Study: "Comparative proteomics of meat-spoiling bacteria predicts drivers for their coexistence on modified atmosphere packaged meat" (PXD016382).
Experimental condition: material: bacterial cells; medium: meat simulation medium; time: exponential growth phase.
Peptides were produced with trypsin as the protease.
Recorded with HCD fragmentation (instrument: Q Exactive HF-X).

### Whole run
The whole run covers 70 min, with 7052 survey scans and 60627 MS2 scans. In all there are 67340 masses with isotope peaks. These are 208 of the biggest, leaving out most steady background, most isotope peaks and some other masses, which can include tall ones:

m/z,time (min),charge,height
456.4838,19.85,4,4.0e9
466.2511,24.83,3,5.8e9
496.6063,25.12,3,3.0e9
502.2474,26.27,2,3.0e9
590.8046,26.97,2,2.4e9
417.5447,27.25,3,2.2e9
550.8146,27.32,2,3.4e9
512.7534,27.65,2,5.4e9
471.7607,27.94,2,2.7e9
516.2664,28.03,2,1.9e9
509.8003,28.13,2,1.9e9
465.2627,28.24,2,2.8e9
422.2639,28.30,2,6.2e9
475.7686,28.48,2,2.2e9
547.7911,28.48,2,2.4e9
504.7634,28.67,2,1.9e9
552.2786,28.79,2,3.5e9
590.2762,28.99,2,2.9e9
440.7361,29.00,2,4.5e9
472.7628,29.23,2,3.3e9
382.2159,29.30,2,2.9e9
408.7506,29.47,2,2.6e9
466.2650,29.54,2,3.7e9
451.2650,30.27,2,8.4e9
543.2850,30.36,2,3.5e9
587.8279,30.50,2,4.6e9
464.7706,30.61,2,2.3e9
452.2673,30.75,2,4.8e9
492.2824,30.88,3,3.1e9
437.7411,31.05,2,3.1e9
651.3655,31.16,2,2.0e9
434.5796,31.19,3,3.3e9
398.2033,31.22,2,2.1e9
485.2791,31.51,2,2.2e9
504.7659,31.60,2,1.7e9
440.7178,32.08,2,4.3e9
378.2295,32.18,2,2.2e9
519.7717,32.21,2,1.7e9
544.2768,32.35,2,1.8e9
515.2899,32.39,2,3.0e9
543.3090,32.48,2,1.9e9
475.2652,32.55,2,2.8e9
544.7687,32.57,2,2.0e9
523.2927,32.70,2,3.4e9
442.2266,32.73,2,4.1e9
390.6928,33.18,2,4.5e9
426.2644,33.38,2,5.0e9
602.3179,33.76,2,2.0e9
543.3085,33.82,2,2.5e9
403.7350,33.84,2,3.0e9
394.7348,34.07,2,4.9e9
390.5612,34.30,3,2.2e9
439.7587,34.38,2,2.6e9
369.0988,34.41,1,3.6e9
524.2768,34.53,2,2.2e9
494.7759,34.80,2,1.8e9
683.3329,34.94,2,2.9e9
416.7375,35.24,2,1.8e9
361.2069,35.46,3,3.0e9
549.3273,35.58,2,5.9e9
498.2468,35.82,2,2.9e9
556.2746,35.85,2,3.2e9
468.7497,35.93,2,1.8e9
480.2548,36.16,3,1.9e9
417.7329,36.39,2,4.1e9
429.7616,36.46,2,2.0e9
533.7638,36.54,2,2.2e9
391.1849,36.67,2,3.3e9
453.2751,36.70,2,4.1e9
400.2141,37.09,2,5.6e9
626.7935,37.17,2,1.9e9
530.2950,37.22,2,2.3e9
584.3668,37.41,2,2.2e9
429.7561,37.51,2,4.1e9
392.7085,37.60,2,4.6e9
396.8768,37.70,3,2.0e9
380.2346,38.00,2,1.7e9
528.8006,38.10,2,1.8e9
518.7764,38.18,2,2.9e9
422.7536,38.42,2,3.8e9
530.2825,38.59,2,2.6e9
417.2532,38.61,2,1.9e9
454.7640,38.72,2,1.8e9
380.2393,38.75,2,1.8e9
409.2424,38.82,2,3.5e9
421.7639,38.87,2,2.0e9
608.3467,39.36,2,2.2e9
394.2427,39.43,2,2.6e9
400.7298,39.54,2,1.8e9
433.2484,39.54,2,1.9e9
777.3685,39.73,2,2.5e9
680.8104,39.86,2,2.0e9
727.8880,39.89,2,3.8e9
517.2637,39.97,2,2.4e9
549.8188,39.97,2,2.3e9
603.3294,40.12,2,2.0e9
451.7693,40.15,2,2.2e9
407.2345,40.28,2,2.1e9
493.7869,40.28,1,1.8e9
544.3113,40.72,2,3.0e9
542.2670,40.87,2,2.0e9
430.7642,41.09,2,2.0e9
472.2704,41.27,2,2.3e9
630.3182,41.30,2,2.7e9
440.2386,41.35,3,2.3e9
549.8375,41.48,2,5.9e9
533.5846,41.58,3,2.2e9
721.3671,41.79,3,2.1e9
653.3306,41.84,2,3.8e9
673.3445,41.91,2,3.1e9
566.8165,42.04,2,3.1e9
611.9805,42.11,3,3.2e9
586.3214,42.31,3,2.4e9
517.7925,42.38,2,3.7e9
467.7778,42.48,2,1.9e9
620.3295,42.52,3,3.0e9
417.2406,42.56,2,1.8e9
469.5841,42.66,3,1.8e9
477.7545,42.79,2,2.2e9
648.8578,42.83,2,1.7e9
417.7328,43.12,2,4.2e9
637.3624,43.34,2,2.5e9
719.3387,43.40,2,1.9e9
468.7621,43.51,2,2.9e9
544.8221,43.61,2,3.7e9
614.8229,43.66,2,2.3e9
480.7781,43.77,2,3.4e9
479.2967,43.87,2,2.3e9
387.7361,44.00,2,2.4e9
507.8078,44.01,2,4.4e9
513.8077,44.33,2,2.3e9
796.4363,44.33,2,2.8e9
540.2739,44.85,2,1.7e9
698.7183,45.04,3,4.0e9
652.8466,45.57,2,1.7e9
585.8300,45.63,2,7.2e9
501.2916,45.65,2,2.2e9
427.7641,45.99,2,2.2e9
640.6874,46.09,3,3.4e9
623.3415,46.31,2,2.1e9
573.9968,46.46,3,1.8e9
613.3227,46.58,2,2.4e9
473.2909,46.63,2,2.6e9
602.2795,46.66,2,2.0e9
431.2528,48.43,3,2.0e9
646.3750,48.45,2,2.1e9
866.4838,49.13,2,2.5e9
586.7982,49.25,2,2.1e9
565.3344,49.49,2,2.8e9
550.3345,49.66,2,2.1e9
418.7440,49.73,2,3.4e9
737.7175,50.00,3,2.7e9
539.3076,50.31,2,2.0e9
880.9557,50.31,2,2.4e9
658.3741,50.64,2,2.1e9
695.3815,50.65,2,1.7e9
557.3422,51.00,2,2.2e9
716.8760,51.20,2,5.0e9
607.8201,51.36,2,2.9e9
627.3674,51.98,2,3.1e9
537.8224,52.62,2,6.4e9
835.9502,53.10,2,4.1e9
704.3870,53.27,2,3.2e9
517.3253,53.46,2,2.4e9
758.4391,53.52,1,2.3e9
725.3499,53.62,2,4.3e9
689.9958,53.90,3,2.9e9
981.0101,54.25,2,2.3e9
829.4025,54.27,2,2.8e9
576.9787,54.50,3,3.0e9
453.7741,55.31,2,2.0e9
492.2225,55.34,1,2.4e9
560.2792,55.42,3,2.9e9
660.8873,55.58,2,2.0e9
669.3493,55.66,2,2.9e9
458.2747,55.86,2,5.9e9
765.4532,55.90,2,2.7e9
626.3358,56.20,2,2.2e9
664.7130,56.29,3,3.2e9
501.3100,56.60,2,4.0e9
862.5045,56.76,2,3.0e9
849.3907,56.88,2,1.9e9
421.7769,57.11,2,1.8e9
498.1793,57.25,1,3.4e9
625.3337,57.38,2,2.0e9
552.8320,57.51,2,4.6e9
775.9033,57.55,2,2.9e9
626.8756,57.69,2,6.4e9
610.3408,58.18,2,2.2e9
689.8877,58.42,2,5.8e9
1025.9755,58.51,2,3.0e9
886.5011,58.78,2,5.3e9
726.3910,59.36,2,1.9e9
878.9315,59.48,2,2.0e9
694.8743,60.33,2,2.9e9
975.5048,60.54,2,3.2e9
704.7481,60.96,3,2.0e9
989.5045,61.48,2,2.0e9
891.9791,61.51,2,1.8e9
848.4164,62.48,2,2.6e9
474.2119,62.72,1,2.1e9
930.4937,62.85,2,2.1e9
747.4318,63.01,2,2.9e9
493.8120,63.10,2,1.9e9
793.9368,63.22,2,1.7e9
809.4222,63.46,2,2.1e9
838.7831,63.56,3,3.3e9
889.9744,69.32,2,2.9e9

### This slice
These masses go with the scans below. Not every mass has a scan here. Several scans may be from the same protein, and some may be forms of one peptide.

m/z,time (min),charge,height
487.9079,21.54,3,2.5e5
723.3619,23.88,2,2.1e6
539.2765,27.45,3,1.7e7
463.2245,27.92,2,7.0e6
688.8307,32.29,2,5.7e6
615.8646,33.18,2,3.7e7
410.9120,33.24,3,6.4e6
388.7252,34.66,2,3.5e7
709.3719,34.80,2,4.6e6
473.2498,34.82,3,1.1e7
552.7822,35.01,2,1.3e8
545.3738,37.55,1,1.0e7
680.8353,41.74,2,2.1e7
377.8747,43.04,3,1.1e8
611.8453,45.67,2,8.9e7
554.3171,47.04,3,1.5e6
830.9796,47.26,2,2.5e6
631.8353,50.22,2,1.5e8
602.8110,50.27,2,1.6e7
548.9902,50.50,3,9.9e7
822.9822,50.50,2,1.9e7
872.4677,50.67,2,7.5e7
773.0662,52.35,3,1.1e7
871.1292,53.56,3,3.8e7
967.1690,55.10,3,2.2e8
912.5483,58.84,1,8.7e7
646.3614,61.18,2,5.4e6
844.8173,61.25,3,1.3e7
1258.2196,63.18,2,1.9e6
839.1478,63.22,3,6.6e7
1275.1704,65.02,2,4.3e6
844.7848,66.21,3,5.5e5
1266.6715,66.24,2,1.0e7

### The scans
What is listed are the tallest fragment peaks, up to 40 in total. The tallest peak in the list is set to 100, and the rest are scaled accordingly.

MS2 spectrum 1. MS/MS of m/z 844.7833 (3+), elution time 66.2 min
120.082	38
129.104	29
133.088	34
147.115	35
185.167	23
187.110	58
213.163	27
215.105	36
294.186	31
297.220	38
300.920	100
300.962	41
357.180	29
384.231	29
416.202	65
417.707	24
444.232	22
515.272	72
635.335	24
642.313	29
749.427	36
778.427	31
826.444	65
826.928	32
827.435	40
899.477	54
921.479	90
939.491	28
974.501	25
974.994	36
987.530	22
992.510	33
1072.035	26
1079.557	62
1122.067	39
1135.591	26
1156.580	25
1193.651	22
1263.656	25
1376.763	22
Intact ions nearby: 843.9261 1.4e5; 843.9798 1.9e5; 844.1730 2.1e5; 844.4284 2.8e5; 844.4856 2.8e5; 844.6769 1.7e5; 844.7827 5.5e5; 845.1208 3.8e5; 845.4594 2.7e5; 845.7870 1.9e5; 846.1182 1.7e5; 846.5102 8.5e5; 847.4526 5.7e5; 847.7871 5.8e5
Marked peaks:
147.115	y1
294.186	y2
749.427	y7
921.479	y9
992.510	y10
1079.557	y11
1263.656	y13
1376.763	y14
416.202	b5
515.272	b6
1156.580	b13
129.104	y1-H2O
974.501	y10-H2O
120.082	imm. F
Call: MAAAAVPASDTAVIAISAGDGVADLFK
Certainty: high

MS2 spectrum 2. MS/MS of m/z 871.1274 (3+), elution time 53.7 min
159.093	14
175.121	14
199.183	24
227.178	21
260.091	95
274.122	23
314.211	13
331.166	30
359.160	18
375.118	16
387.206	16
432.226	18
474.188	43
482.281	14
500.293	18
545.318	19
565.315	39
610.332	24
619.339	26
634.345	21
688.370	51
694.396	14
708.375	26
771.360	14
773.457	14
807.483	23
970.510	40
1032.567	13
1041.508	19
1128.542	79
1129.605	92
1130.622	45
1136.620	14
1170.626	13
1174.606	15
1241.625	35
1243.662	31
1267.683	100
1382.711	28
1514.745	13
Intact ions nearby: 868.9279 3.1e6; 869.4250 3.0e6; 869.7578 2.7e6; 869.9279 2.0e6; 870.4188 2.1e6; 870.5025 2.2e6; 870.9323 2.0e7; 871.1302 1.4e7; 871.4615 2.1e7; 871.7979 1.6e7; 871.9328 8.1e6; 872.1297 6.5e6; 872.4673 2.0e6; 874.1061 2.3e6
Marked peaks:
773.457	y7
1032.567	y10
565.315	y11(2+)
1243.662	y12
694.396	b7
807.483	b8
1136.620	b12
619.339	b13(2+)
314.211	y3-NH3
610.332	b13-H2O(2+)
Call: SLGVHTVISGGQTMNPSTADIVDAIK
Certainty: high
Apparently also in the isolation window: SGDVDPSLVYYIQER/2 at m/z 870.94, with y1 175.121, b3 260.091, b4 359.160, y3 432.226, b5 474.188, y5 708.375, b8 771.360, y7 970.510, y9 1170.626, y10 1267.683, y11 1382.711

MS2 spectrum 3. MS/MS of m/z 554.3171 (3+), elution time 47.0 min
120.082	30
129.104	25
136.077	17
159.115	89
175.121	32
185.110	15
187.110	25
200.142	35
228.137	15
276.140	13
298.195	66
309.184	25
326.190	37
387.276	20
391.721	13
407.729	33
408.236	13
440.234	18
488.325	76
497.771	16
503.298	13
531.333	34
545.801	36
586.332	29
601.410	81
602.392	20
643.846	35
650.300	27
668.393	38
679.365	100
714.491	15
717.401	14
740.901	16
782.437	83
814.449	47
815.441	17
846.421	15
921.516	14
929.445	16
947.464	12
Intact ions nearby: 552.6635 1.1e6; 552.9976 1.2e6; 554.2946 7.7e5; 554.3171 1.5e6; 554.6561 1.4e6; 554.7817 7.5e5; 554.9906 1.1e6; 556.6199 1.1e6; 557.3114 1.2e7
Marked peaks:
175.121	y1
387.276	y3
488.325	y4
601.410	y5
714.491	y6
187.110	b2
846.421	b8
947.464	b9
929.445	b9-H2O
159.115	a2
Call: SVM[Oxidation]KPTEGTILTVIR
Certainty: high
Apparently also in the isolation window: KWYGDPVPDVIQSR/3 at m/z 553.96, with y4 503.298, b5 650.300, y6 717.401, y7 814.449

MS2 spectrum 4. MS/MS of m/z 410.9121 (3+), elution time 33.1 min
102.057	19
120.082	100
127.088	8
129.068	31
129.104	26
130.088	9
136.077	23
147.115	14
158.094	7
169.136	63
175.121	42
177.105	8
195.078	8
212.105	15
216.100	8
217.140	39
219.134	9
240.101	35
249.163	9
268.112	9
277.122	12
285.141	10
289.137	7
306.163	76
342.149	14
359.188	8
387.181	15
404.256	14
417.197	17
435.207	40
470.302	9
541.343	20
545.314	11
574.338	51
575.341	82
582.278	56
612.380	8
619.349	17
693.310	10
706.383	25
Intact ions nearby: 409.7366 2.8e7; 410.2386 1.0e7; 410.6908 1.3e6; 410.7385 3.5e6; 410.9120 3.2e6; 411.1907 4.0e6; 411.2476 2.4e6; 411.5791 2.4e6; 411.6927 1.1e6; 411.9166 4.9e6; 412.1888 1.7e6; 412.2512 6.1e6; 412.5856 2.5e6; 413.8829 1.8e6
Marked peaks:
147.115	y1
404.256	y4
619.349	y6
470.302	b4
541.343	b5
612.380	b6
129.104	y1-H2O
130.088	y1-NH3
169.136	b3-H2O(2+)
Call: KLLDAASQSVAK
Certainty: high

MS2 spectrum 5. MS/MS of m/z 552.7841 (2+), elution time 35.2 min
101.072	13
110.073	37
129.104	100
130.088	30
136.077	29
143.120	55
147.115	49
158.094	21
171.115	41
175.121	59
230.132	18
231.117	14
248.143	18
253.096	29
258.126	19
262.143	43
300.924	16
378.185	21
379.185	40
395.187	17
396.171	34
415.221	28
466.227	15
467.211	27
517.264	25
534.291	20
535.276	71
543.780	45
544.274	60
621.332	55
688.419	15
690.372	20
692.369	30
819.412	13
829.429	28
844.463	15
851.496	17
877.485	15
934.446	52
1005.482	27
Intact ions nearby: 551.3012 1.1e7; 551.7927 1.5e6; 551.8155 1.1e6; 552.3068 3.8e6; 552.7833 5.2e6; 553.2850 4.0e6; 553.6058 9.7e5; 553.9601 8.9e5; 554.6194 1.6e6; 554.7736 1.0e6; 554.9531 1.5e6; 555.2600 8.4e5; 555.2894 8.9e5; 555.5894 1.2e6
Marked peaks:
147.115	y1
690.372	y6
819.412	y7
934.446	y8
1005.482	y9
171.115	b2
129.104	y1-H2O
130.088	y1-NH3
143.120	a2
543.780	p-H2O(2+)
544.274	p-NH3(2+)
Call: VADETDDLVK
Certainty: high

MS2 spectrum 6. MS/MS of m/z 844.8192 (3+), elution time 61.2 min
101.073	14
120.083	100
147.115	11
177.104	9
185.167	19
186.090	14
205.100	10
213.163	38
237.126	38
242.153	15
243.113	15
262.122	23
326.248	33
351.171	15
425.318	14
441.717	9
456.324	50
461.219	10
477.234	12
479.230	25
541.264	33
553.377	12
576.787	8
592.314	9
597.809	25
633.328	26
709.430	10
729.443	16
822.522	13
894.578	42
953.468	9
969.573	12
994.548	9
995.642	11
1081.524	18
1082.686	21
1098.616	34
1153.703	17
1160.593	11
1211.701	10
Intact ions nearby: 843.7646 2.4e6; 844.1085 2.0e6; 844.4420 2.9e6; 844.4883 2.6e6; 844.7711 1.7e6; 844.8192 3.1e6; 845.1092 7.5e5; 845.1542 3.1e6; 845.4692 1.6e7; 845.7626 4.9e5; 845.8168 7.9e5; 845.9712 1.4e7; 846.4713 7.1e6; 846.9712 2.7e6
Marked peaks:
147.115	y1
456.324	y4
894.578	y8
1153.703	y11
441.717	b8(2+)
953.468	b9
477.234	b9(2+)
1081.524	b10
541.264	b10(2+)
597.809	b11(2+)
633.328	b12(2+)
101.073	imm. Q
Call: LM[Oxidation]HAVNEAAQIALASTPDLLPVLK picked at isotope +1
Certainty: high

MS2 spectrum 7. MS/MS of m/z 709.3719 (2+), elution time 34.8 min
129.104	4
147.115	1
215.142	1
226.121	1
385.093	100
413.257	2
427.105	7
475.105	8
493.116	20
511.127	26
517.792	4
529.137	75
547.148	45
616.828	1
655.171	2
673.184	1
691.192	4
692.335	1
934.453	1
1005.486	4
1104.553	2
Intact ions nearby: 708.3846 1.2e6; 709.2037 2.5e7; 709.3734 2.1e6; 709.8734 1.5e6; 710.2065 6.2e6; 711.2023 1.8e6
Against scan 5, this peptide measures about 313.18 Da heavier. Recurring here: that scan's y1, y8 and y9.
Marked peaks:
147.115	y1
934.453	y8
1005.486	y9
1104.553	y10
616.828	y11(2+)
413.257	b4
129.104	y1-H2O
Call: ANKVADETDDLVK
Certainty: high

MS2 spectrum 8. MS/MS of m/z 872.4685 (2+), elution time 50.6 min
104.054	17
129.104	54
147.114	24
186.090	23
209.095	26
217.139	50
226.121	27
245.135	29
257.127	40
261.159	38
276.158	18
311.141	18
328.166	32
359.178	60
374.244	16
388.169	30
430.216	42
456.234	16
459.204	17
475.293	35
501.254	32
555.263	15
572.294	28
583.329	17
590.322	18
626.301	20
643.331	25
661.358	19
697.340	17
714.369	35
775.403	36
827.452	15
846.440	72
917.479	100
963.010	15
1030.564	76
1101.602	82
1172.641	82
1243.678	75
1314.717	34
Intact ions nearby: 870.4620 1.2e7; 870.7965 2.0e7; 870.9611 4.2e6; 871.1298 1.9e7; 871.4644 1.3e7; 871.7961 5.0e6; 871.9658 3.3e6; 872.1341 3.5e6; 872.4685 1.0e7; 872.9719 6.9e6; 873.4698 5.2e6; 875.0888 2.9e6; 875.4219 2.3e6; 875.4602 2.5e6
Marked peaks:
147.114	y1
261.159	y2
374.244	y3
475.293	y4
590.322	y5
661.358	y6
775.403	y7
846.440	y8
917.479	y9
1030.564	y10
1101.602	y11
1172.641	y12
1243.678	y13
1314.717	y14
245.135	b2
359.178	b3
430.216	b4
501.254	b5
572.294	b6
643.331	b7
714.369	b8
827.452	b9
129.104	y1-H2O
555.263	b6-NH3
626.301	b7-NH3
697.340	b8-NH3
217.139	a2
186.090	int. NA
257.127	int. NAA
328.166	int. NAAA
104.054	imm. M
Call: MINAAAAALAANADTINK
Certainty: very high

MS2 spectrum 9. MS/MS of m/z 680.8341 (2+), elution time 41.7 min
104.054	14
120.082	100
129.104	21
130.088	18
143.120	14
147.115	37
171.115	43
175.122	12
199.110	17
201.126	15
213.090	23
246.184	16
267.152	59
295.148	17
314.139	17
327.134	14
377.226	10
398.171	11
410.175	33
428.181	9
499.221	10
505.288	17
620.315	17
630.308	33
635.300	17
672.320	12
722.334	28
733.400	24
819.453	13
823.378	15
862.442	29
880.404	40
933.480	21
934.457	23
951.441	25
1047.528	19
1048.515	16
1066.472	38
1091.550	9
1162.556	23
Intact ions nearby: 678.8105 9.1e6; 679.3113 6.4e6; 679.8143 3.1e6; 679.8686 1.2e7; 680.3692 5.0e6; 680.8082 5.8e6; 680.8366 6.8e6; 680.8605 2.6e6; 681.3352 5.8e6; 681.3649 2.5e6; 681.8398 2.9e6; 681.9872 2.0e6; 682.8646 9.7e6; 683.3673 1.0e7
Marked peaks:
147.115	y1
246.184	y2
377.226	y3
505.288	y4
620.315	y5
733.400	y6
862.442	y7
933.480	y8
1047.528	y9
1162.556	y10
630.308	y11(2+)
199.110	b2
314.139	b3
428.181	b4
499.221	b5
129.104	y1-H2O
130.088	y1-NH3
410.175	b4-H2O
171.115	a2
672.320	p-NH3(2+)
213.090	int. PD
327.134	int. PDN
398.171	int. PDNA
104.054	imm. M
Call: TPDNAELDQMVK
Certainty: very high
Apparently also in the isolation window: FFDAGTSGGMSGAR/2 at m/z 680.81, with y1 175.122, b2 295.148, y7 635.300, y8 722.334, y9 823.378, y10 880.404, y11 951.441, y12 1066.472

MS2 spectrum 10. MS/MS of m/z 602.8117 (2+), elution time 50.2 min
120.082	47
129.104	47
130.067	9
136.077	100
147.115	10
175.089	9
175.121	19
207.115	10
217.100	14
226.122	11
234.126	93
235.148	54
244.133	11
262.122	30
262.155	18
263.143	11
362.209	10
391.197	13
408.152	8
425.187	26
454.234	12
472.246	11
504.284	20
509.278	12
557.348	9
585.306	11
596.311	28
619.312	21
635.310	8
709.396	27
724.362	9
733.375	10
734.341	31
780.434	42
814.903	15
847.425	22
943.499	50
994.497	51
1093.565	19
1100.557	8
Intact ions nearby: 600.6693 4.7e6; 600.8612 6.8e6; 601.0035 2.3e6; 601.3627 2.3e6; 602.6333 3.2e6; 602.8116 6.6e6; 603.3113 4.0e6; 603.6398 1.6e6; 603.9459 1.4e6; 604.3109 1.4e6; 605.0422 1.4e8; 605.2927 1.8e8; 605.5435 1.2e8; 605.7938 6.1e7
Marked peaks:
147.115	y1
362.209	y3
509.278	y4
596.311	y5
709.396	y6
780.434	y7
943.499	y8
262.122	b2
425.187	b3
129.104	y1-H2O
234.126	a2
120.082	imm. F
136.077	imm. Y
Call: NFYALSFQSK
Certainty: very high

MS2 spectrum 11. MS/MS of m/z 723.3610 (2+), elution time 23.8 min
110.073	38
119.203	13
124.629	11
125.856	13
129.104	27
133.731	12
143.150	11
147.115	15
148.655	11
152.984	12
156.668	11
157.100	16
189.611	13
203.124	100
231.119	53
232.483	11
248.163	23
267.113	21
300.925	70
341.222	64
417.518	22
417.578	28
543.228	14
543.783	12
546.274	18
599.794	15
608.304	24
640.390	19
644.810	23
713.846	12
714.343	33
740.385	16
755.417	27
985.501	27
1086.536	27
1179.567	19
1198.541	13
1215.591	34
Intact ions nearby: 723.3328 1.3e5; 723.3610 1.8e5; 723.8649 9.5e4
Marked peaks:
147.115	y1
341.222	y3
640.390	y6
755.417	y7
985.501	y9
1086.536	y10
543.783	y10(2+)
1215.591	y11
608.304	y11(2+)
231.119	b2
129.104	y1-H2O
599.794	y11-NH3(2+)
203.124	a2
714.343	p-H2O(2+)
Call: MVETTEDGNKPPK
Certainty: very high

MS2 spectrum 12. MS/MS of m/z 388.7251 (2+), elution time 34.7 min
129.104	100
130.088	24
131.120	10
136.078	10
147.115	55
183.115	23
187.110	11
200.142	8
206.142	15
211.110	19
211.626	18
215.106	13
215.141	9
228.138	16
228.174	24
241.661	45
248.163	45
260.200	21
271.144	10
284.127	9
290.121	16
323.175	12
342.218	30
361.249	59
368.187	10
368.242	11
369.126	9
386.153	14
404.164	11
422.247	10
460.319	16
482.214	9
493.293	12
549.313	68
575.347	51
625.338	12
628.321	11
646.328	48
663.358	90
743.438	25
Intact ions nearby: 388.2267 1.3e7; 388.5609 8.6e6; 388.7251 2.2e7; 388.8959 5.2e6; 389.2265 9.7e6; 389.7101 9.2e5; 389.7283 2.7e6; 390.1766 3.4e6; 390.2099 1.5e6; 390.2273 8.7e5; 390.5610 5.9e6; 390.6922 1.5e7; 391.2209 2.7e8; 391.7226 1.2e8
Marked peaks:
147.115	y1
260.200	y2
361.249	y3
549.313	y5
663.358	y6
228.138	b2
129.104	y1-H2O
130.088	y1-NH3
646.328	y6-NH3
323.175	y6-H2O(2+)
211.110	b2-NH3
200.142	a2
215.141	int. TI
290.121	int. GMT
404.164	int. NGMT
Call: LNGMTIK
Certainty: very high

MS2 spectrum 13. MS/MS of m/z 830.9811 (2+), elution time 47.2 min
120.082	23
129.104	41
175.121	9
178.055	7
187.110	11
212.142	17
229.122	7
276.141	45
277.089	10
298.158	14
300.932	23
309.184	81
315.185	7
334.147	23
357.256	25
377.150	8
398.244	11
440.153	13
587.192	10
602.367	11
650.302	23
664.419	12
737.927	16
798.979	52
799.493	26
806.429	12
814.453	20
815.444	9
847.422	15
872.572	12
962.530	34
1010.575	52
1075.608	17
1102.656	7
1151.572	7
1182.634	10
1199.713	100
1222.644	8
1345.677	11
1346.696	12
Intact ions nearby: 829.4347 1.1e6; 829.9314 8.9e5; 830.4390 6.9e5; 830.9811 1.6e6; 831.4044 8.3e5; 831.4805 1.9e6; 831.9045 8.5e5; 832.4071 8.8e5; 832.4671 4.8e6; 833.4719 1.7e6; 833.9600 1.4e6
Marked peaks:
175.121	y1
872.572	y8
1102.656	y10
1199.713	y11
737.927	y13(2+)
187.110	b2
334.147	b3
398.244	b4-CH4SO
798.979	p-CH4SO(2+)
Call: SVM[Oxidation]KPTEGTILTVIR
Certainty: high
Apparently also in the isolation window: KWYGDPVPDVIQSR/2 at m/z 830.44, with b2 315.185, y5 602.367, b5 650.302, y7 814.453, y9 1010.575

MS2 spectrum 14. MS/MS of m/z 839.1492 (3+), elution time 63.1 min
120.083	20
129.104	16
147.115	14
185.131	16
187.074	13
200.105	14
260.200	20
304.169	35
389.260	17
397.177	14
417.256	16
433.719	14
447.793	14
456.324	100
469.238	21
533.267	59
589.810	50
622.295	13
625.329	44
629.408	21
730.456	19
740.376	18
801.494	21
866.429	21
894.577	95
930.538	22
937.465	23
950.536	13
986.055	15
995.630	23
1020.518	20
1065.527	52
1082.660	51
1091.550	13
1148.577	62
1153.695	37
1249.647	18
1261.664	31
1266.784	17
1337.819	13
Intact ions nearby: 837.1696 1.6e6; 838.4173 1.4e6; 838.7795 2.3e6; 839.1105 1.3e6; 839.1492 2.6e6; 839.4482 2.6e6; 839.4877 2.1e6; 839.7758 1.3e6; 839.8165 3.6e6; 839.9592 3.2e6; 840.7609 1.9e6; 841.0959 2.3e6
Marked peaks:
147.115	y1
260.200	y2
456.324	y4
894.577	y8
447.793	y8(2+)
995.630	y9
1082.660	y10
1153.695	y11
1266.784	y12
1337.819	y13
866.429	b8
433.719	b8(2+)
937.465	b9
469.238	b9(2+)
1065.527	b10
533.267	b10(2+)
589.810	b11(2+)
1249.647	b12
625.329	b12(2+)
129.104	y1-H2O
185.131	int. IA
200.105	int. AQ
Call: LMHAVNEAAQIALASTPDLLPVLK
Certainty: very high
Apparently also in the isolation window: EGLDEAAANELKETLEATGAAVALK/3 at m/z 838.78, with b2 187.074, y7 629.408, y8 730.456, y9 801.494, y10 930.538

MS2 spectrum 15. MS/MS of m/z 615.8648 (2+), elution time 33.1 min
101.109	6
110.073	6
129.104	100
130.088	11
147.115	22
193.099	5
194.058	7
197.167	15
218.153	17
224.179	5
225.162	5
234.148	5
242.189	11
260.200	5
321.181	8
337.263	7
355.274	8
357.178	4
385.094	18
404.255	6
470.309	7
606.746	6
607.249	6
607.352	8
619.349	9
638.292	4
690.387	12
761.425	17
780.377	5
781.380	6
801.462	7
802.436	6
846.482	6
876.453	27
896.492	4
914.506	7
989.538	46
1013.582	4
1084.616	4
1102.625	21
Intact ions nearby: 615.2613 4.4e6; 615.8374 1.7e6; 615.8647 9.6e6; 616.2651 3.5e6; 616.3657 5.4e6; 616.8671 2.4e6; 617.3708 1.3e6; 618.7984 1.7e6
Same neutral mass as scan 4, in a different charge state and at about the same time. The peaks in common include scan 4's y1, y4 and y6.
Marked peaks:
147.115	y1
218.153	y2
404.255	y4
619.349	y6
690.387	y7
761.425	y8
876.453	y9
989.538	y10
1102.625	y11
242.189	b2
355.274	b3
914.506	b9
1013.582	b10
1084.616	b11
129.104	y1-H2O
130.088	y1-NH3
224.179	b2-H2O
225.162	b2-NH3
337.263	b3-H2O
896.492	b9-H2O
101.109	a1
607.352	p-NH3(2+)
Call: KLLDAASQSVAK
Certainty: very high

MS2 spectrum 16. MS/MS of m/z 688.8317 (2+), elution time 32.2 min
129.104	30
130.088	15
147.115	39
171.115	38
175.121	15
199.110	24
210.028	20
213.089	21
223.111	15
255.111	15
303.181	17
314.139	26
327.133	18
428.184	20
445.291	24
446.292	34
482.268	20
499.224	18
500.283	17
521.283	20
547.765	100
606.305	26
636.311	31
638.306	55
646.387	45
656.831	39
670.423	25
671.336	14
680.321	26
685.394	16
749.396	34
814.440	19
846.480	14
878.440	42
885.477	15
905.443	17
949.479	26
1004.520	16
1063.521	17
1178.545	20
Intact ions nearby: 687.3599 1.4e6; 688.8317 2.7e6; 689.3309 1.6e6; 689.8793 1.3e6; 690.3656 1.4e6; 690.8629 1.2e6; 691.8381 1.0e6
Relative to scan 9, the neutral mass is about 16.00 Da heavier. Recurring here: that scan's b2, b3, b4, b5 and y1. Shifted by that mass: that scan's y4 to 521.283, y5 to 636.311, y6 to 749.396, y7 to 878.440, y8 to 949.479.
Marked peaks:
147.115	y1
521.283	y4
636.311	y5
749.396	y6
878.440	y7
949.479	y8
1063.521	y9
1178.545	y10
638.306	y11(2+)
199.110	b2
314.139	b3
428.184	b4
499.224	b5
129.104	y1-H2O
130.088	y1-NH3
685.394	y6-CH4SO
814.440	y7-CH4SO
885.477	y8-CH4SO
606.305	y11-CH4SO(2+)
171.115	a2
656.831	p-CH4SO(2+)
680.321	p-NH3(2+)
213.089	int. PD
327.133	int. PDN
Call: TPDNAELDQM[Oxidation]VK
Certainty: very high

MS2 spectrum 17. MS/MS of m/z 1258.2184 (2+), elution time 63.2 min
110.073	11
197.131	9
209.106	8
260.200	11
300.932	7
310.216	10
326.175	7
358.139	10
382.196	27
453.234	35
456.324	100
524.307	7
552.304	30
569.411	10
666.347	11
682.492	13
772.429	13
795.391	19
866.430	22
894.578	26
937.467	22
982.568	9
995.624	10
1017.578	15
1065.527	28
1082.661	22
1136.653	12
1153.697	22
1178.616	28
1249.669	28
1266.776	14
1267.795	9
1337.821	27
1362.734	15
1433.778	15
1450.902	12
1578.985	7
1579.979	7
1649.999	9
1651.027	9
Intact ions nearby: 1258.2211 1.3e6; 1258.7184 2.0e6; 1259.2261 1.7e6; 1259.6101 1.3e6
Same neutral mass as scan 14, at another charge and at about the same time. Recurring here: scan 14's y2, y4, y8, y9, y10, y11, y12 and y13.
Marked peaks:
260.200	y2
456.324	y4
569.411	y5
682.492	y6
894.578	y8
995.624	y9
1082.661	y10
1153.697	y11
1266.776	y12
1337.821	y13
1450.902	y14
1649.999	y16
982.568	y19(2+)
382.196	b3
453.234	b4
552.304	b5
666.347	b6
795.391	b7
866.430	b8
937.467	b9
1065.527	b10
1178.616	b11
1362.734	b13
1433.778	b14
524.307	a5
197.131	int. PV
209.106	int. HA
310.216	int. LPV
326.175	int. PDL
110.073	imm. H
Call: LMHAVNEAAQIALASTPDLLPVLK
Certainty: very high

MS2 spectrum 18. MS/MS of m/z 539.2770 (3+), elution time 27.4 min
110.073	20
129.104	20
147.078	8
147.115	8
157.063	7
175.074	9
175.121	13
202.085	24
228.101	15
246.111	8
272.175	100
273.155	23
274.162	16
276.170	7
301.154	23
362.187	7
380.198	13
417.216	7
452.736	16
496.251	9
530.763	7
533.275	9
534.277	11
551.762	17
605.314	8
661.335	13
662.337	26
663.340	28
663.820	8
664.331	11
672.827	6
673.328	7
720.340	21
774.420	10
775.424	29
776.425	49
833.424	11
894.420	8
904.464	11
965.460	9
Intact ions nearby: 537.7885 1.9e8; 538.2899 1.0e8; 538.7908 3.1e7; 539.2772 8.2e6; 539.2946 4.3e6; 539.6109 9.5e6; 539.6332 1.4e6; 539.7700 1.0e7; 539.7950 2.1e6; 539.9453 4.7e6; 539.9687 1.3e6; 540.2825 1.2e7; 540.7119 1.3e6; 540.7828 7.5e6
Marked peaks:
175.121	y1
272.175	y2
496.251	y14(3+)
380.198	b3
672.827	b13(2+)
362.187	b3-H2O
663.820	b13-H2O(2+)
533.275	p-H2O(3+)
110.073	imm. H
673.328	b13(2+) 13C
Call: ELHAGAQANSHLDPR
Certainty: low

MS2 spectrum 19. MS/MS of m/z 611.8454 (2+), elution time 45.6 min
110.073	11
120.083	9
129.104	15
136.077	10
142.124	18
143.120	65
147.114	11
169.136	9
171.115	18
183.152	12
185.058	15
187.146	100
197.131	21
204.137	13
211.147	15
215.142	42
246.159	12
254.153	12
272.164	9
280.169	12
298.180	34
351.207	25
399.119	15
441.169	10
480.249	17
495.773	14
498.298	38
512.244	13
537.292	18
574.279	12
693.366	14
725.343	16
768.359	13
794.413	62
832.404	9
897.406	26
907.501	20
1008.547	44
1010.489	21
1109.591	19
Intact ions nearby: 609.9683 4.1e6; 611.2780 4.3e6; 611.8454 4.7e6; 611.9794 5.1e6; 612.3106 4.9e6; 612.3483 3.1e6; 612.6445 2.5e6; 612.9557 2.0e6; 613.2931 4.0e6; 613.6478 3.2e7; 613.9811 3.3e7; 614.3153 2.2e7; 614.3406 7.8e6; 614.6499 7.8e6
Marked peaks:
147.114	y1
204.137	y2
351.207	y3
480.249	y4
693.366	y6
794.413	y7
907.501	y8
1008.547	y9
1109.591	y10
215.142	b2
129.104	y1-H2O
495.773	y9-H2O(2+)
197.131	b2-H2O
298.180	b3-H2O
187.146	a2
120.083	imm. F
Call: ITTITNVEFGK
Certainty: very high
Apparently also in the isolation window: GITINTSHIEYETEAR/3 at m/z 611.98, with b2 171.115, y2 246.159, b3 272.164, y6 768.359, y7 897.406, y8 1010.489

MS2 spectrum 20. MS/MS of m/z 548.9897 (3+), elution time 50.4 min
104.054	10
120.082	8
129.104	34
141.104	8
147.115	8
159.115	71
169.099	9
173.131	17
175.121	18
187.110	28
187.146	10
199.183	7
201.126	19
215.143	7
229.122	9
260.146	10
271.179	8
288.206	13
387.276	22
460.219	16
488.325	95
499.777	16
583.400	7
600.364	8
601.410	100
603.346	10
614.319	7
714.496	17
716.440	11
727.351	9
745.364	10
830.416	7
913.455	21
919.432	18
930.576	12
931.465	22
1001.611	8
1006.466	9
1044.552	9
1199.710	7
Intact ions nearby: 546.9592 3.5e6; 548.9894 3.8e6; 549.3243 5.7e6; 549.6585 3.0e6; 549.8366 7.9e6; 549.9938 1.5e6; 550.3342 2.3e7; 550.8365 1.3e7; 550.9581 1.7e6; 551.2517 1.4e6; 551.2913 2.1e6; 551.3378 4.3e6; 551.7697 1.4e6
Compared with scan 3, this peptide measures about 15.98 Da lighter. The peaks in common include scan 3's b2, y1, y3, y4, y5 and y6. Moved by the same mass: that scan's b9 to 931.465.
Marked peaks:
175.121	y1
288.206	y2
387.276	y3
488.325	y4
601.410	y5
714.496	y6
1001.611	y9
1199.710	y11
600.364	y11(2+)
187.110	b2
830.416	b8
931.465	b9
1044.552	b10
271.179	y2-NH3
583.400	y5-H2O
169.099	b2-H2O
913.455	b9-H2O
159.115	a2
173.131	int. TV-CO
187.146	int. TI-CO
201.126	int. TV
215.143	int. TI
260.146	int. MK
104.054	imm. M
Call: SVMKPTEGTILTVIR
Certainty: very high

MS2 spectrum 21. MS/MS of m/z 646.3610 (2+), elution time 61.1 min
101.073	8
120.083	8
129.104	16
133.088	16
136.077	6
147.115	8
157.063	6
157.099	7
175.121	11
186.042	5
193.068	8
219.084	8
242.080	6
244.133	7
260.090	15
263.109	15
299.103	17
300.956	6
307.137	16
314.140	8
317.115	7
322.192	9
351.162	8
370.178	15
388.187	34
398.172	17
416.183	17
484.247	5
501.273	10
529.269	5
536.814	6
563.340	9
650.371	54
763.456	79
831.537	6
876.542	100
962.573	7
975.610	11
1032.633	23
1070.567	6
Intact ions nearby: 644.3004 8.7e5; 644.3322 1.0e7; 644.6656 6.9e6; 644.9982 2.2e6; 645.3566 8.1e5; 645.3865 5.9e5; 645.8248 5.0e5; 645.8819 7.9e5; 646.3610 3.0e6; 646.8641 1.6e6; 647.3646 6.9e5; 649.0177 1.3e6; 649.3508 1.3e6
Marked peaks:
175.121	y1
322.192	y2
563.340	y4
650.371	y5
763.456	y6
876.542	y7
975.610	y8
1032.633	y9
260.090	b3
317.115	b4
416.183	b5
529.269	b6
242.080	b3-H2O
299.103	b4-H2O
398.172	b5-H2O
388.187	a5
501.273	a6
129.104	int. GV-CO
157.099	int. GV
244.133	int. SGV
101.073	imm. Q
120.083	imm. F
Call: GN[Deamidated]SGVILSQIFR
Certainty: high
Could also be: GN[Deamidated]SGVILSQLFR, very low
I/L variants: identical fragment masses.

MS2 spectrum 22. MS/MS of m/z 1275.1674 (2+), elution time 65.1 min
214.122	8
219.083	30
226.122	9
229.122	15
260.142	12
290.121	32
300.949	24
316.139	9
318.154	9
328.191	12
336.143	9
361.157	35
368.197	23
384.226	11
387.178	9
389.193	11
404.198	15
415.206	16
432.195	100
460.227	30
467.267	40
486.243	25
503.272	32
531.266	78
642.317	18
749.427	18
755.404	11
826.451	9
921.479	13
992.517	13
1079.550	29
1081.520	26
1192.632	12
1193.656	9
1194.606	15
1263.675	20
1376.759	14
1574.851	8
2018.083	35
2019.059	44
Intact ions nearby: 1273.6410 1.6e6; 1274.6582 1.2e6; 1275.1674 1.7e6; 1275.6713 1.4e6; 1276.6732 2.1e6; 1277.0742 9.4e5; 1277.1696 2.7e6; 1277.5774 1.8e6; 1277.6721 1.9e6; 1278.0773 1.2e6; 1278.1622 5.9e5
Marked peaks:
749.427	y7
921.479	y9
992.517	y10
1079.550	y11
1192.632	y12
1263.675	y13
1376.759	y14
2018.083	y21
219.083	b2
290.121	b3
361.157	b4
432.195	b5
531.266	b6
226.122	b3-CH4SO
368.197	b5-CH4SO
467.267	b6-CH4SO
404.198	a5
503.272	a6
214.122	int. AAA
229.122	int. DL
Call: M[Oxidation]AAAAVPASDTAVIAISAGDGVADLFK picked at isotope +1
Certainty: high

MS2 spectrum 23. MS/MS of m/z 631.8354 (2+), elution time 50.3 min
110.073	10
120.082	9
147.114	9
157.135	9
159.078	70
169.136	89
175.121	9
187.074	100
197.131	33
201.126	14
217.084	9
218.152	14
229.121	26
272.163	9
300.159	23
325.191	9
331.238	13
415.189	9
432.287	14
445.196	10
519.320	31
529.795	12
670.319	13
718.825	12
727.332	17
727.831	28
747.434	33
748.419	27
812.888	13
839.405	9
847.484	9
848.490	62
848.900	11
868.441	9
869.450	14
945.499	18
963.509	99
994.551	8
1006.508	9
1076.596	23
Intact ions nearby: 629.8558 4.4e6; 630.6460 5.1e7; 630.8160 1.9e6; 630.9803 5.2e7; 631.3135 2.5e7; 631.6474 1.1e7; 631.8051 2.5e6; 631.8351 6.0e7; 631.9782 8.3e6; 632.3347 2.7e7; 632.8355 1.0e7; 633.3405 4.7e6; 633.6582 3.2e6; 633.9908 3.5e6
Marked peaks:
147.114	y1
218.152	y2
331.238	y3
432.287	y4
519.320	y5
747.434	y7
848.490	y8
963.509	y9
1076.596	y10
187.074	b2
300.159	b3
415.189	b4
201.126	y2-NH3
945.499	y9-H2O
529.795	y10-H2O(2+)
159.078	a2
272.163	a3
217.084	int. DT
229.121	int. LD
445.196	int. LDTD
Call: DALDTDISTLAK
Certainty: very high

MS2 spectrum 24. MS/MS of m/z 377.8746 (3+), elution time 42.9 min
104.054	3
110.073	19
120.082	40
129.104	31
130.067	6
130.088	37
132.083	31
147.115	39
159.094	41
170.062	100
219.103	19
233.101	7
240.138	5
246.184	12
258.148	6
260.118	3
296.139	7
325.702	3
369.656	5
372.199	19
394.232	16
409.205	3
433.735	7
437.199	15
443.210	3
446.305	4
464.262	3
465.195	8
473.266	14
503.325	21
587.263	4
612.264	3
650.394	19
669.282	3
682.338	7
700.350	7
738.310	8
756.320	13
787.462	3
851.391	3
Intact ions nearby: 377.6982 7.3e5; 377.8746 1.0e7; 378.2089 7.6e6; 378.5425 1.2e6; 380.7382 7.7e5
Marked peaks:
147.115	y1
246.184	y2
446.305	y4
503.325	y5
650.394	y6
325.702	y6(2+)
787.462	y7
394.232	y7(2+)
473.266	y9(2+)
129.104	y1-H2O
130.088	y1-NH3
464.262	y9-H2O(2+)
372.199	p-NH3(3+)
240.138	int. GSL-H2O
258.148	int. GSL
296.139	int. GTH
443.210	int. GTHF
110.073	imm. H
120.082	imm. F
159.094	imm. W
Call: WGTHFGSLVK
Certainty: very high

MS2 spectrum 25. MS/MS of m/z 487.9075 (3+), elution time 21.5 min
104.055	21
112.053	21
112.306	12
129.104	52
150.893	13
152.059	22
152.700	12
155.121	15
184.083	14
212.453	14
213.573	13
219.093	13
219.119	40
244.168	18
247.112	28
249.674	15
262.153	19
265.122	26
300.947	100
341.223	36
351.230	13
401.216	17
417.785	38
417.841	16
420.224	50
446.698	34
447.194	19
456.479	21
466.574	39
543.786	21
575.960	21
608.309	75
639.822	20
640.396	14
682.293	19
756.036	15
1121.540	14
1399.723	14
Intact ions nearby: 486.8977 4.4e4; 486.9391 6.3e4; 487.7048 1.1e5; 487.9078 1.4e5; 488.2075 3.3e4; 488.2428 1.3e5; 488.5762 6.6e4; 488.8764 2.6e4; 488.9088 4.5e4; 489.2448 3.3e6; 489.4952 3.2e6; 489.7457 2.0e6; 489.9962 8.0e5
Compared with scan 11, this peptide measures about 15.99 Da heavier. Recurring here: that scan's y3 and y10(2+). Moved by the same mass: that scan's b2 to 247.112.
Marked peaks:
244.168	y2
341.223	y3
543.786	y10(2+)
247.112	b2
129.104	y1-H2O
219.119	a2
104.055	imm. M
Call: M[Oxidation]VETTEDGNKPPK
Certainty: high

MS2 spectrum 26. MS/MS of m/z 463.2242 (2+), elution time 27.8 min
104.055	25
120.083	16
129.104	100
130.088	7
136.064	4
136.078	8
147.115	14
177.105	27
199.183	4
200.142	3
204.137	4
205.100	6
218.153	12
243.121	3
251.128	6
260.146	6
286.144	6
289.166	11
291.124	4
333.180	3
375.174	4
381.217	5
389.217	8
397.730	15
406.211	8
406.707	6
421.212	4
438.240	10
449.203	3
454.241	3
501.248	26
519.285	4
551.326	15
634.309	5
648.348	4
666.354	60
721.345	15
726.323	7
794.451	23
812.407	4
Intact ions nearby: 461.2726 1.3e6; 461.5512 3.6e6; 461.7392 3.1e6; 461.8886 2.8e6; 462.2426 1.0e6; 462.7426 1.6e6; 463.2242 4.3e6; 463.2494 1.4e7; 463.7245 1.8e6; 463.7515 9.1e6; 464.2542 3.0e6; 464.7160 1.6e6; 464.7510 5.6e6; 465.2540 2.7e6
Marked peaks:
147.115	y1
204.137	y2
333.180	y3
519.285	y5
260.146	y5(2+)
634.309	y6
721.345	y7
205.100	b2
129.104	y1-H2O
130.088	y1-NH3
177.105	a2
286.144	int. VEG
120.083	imm. F
Call: GFSN[Deamidated]SVEGK
Certainty: very high

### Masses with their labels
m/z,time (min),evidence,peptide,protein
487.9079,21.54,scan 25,M[Oxidation]VETTEDGNKPPK,Amino acid permease (A0AB35FYB8)
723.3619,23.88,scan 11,MVETTEDGNKPPK,Amino acid permease (A0AB35FYB8)
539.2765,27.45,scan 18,ELHAGAQANSHLDPR (uncertain),"DAK2 domain-containing protein (A0AB35FYT3), if the peptide is right"
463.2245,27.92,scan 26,GFSN[Deamidated]SVEGK,DAK2 domain-containing protein (A0AB35FYT3)
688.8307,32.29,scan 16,TPDNAELDQM[Oxidation]VK,DAK2 domain-containing protein (A0AB35FYT3)
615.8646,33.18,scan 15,KLLDAASQSVAK,a variant or close relative of DAK2 domain-containing protein (A0AB35FYT3)
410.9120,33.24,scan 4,KLLDAASQSVAK,a variant or close relative of DAK2 domain-containing protein (A0AB35FYT3)
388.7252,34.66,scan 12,LNGMTIK,DAK2 domain-containing protein (A0AB35FYT3)
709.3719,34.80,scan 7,ANKVADETDDLVK,DAK2 domain-containing protein (A0AB35FYT3)
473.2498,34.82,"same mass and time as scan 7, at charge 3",ANKVADETDDLVK,DAK2 domain-containing protein (A0AB35FYT3)
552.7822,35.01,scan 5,VADETDDLVK,DAK2 domain-containing protein (A0AB35FYT3)
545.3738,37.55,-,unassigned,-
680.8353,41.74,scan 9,TPDNAELDQMVK,DAK2 domain-containing protein (A0AB35FYT3)
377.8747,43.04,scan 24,WGTHFGSLVK,DAK2 domain-containing protein (A0AB35FYT3)
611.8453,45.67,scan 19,ITTITNVEFGK,DAK2 domain-containing protein (A0AB35FYT3)
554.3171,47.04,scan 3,SVM[Oxidation]KPTEGTILTVIR,DAK2 domain-containing protein (A0AB35FYT3)
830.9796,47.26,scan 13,SVM[Oxidation]KPTEGTILTVIR,DAK2 domain-containing protein (A0AB35FYT3)
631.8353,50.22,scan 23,DALDTDISTLAK,DAK2 domain-containing protein (A0AB35FYT3)
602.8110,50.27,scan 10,NFYALSFQSK,Amino acid permease (A0AB35FYB8)
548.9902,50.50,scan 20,SVMKPTEGTILTVIR,DAK2 domain-containing protein (A0AB35FYT3)
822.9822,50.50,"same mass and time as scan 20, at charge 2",SVMKPTEGTILTVIR,DAK2 domain-containing protein (A0AB35FYT3)
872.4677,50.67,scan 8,MINAAAAALAANADTINK,DAK2 domain-containing protein (A0AB35FYT3)
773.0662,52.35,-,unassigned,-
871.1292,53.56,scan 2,SLGVHTVISGGQTMNPSTADIVDAIK,DAK2 domain-containing protein (A0AB35FYT3)
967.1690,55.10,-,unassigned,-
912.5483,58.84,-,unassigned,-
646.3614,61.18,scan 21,GN[Deamidated]SGVILSQIFR,DAK2 domain-containing protein (A0AB35FYT3)
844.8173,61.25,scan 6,LM[Oxidation]HAVNEAAQIALASTPDLLPVLK picked at isotope +1,DAK2 domain-containing protein (A0AB35FYT3)
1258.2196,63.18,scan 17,LMHAVNEAAQIALASTPDLLPVLK,DAK2 domain-containing protein (A0AB35FYT3)
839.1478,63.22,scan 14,LMHAVNEAAQIALASTPDLLPVLK,DAK2 domain-containing protein (A0AB35FYT3)
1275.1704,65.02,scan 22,M[Oxidation]AAAAVPASDTAVIAISAGDGVADLFK picked at isotope +1,DAK2 domain-containing protein (A0AB35FYT3)
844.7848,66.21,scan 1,MAAAAVPASDTAVIAISAGDGVADLFK,DAK2 domain-containing protein (A0AB35FYT3)
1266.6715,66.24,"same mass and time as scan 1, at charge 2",MAAAAVPASDTAVIAISAGDGVADLFK,DAK2 domain-containing protein (A0AB35FYT3)

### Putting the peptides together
- Scans 1, 2, 3, 4, 5, 6, 7, 8, 9, 12, 13, 14, 15, 16, 17, 19, 20, 21, 22, 23, 24 and 26: 15 peptides of DAK2 domain-containing protein (KII88_03830, A0AB35FYT3) or of its close relatives. Scan 18 may belong here too.
- Scans 10, 11 and 25: 2 peptides of Amino acid permease (KII88_03640, A0AB35FYB8). These scans cover residues 1-13 and 313-322 of its 457 residues.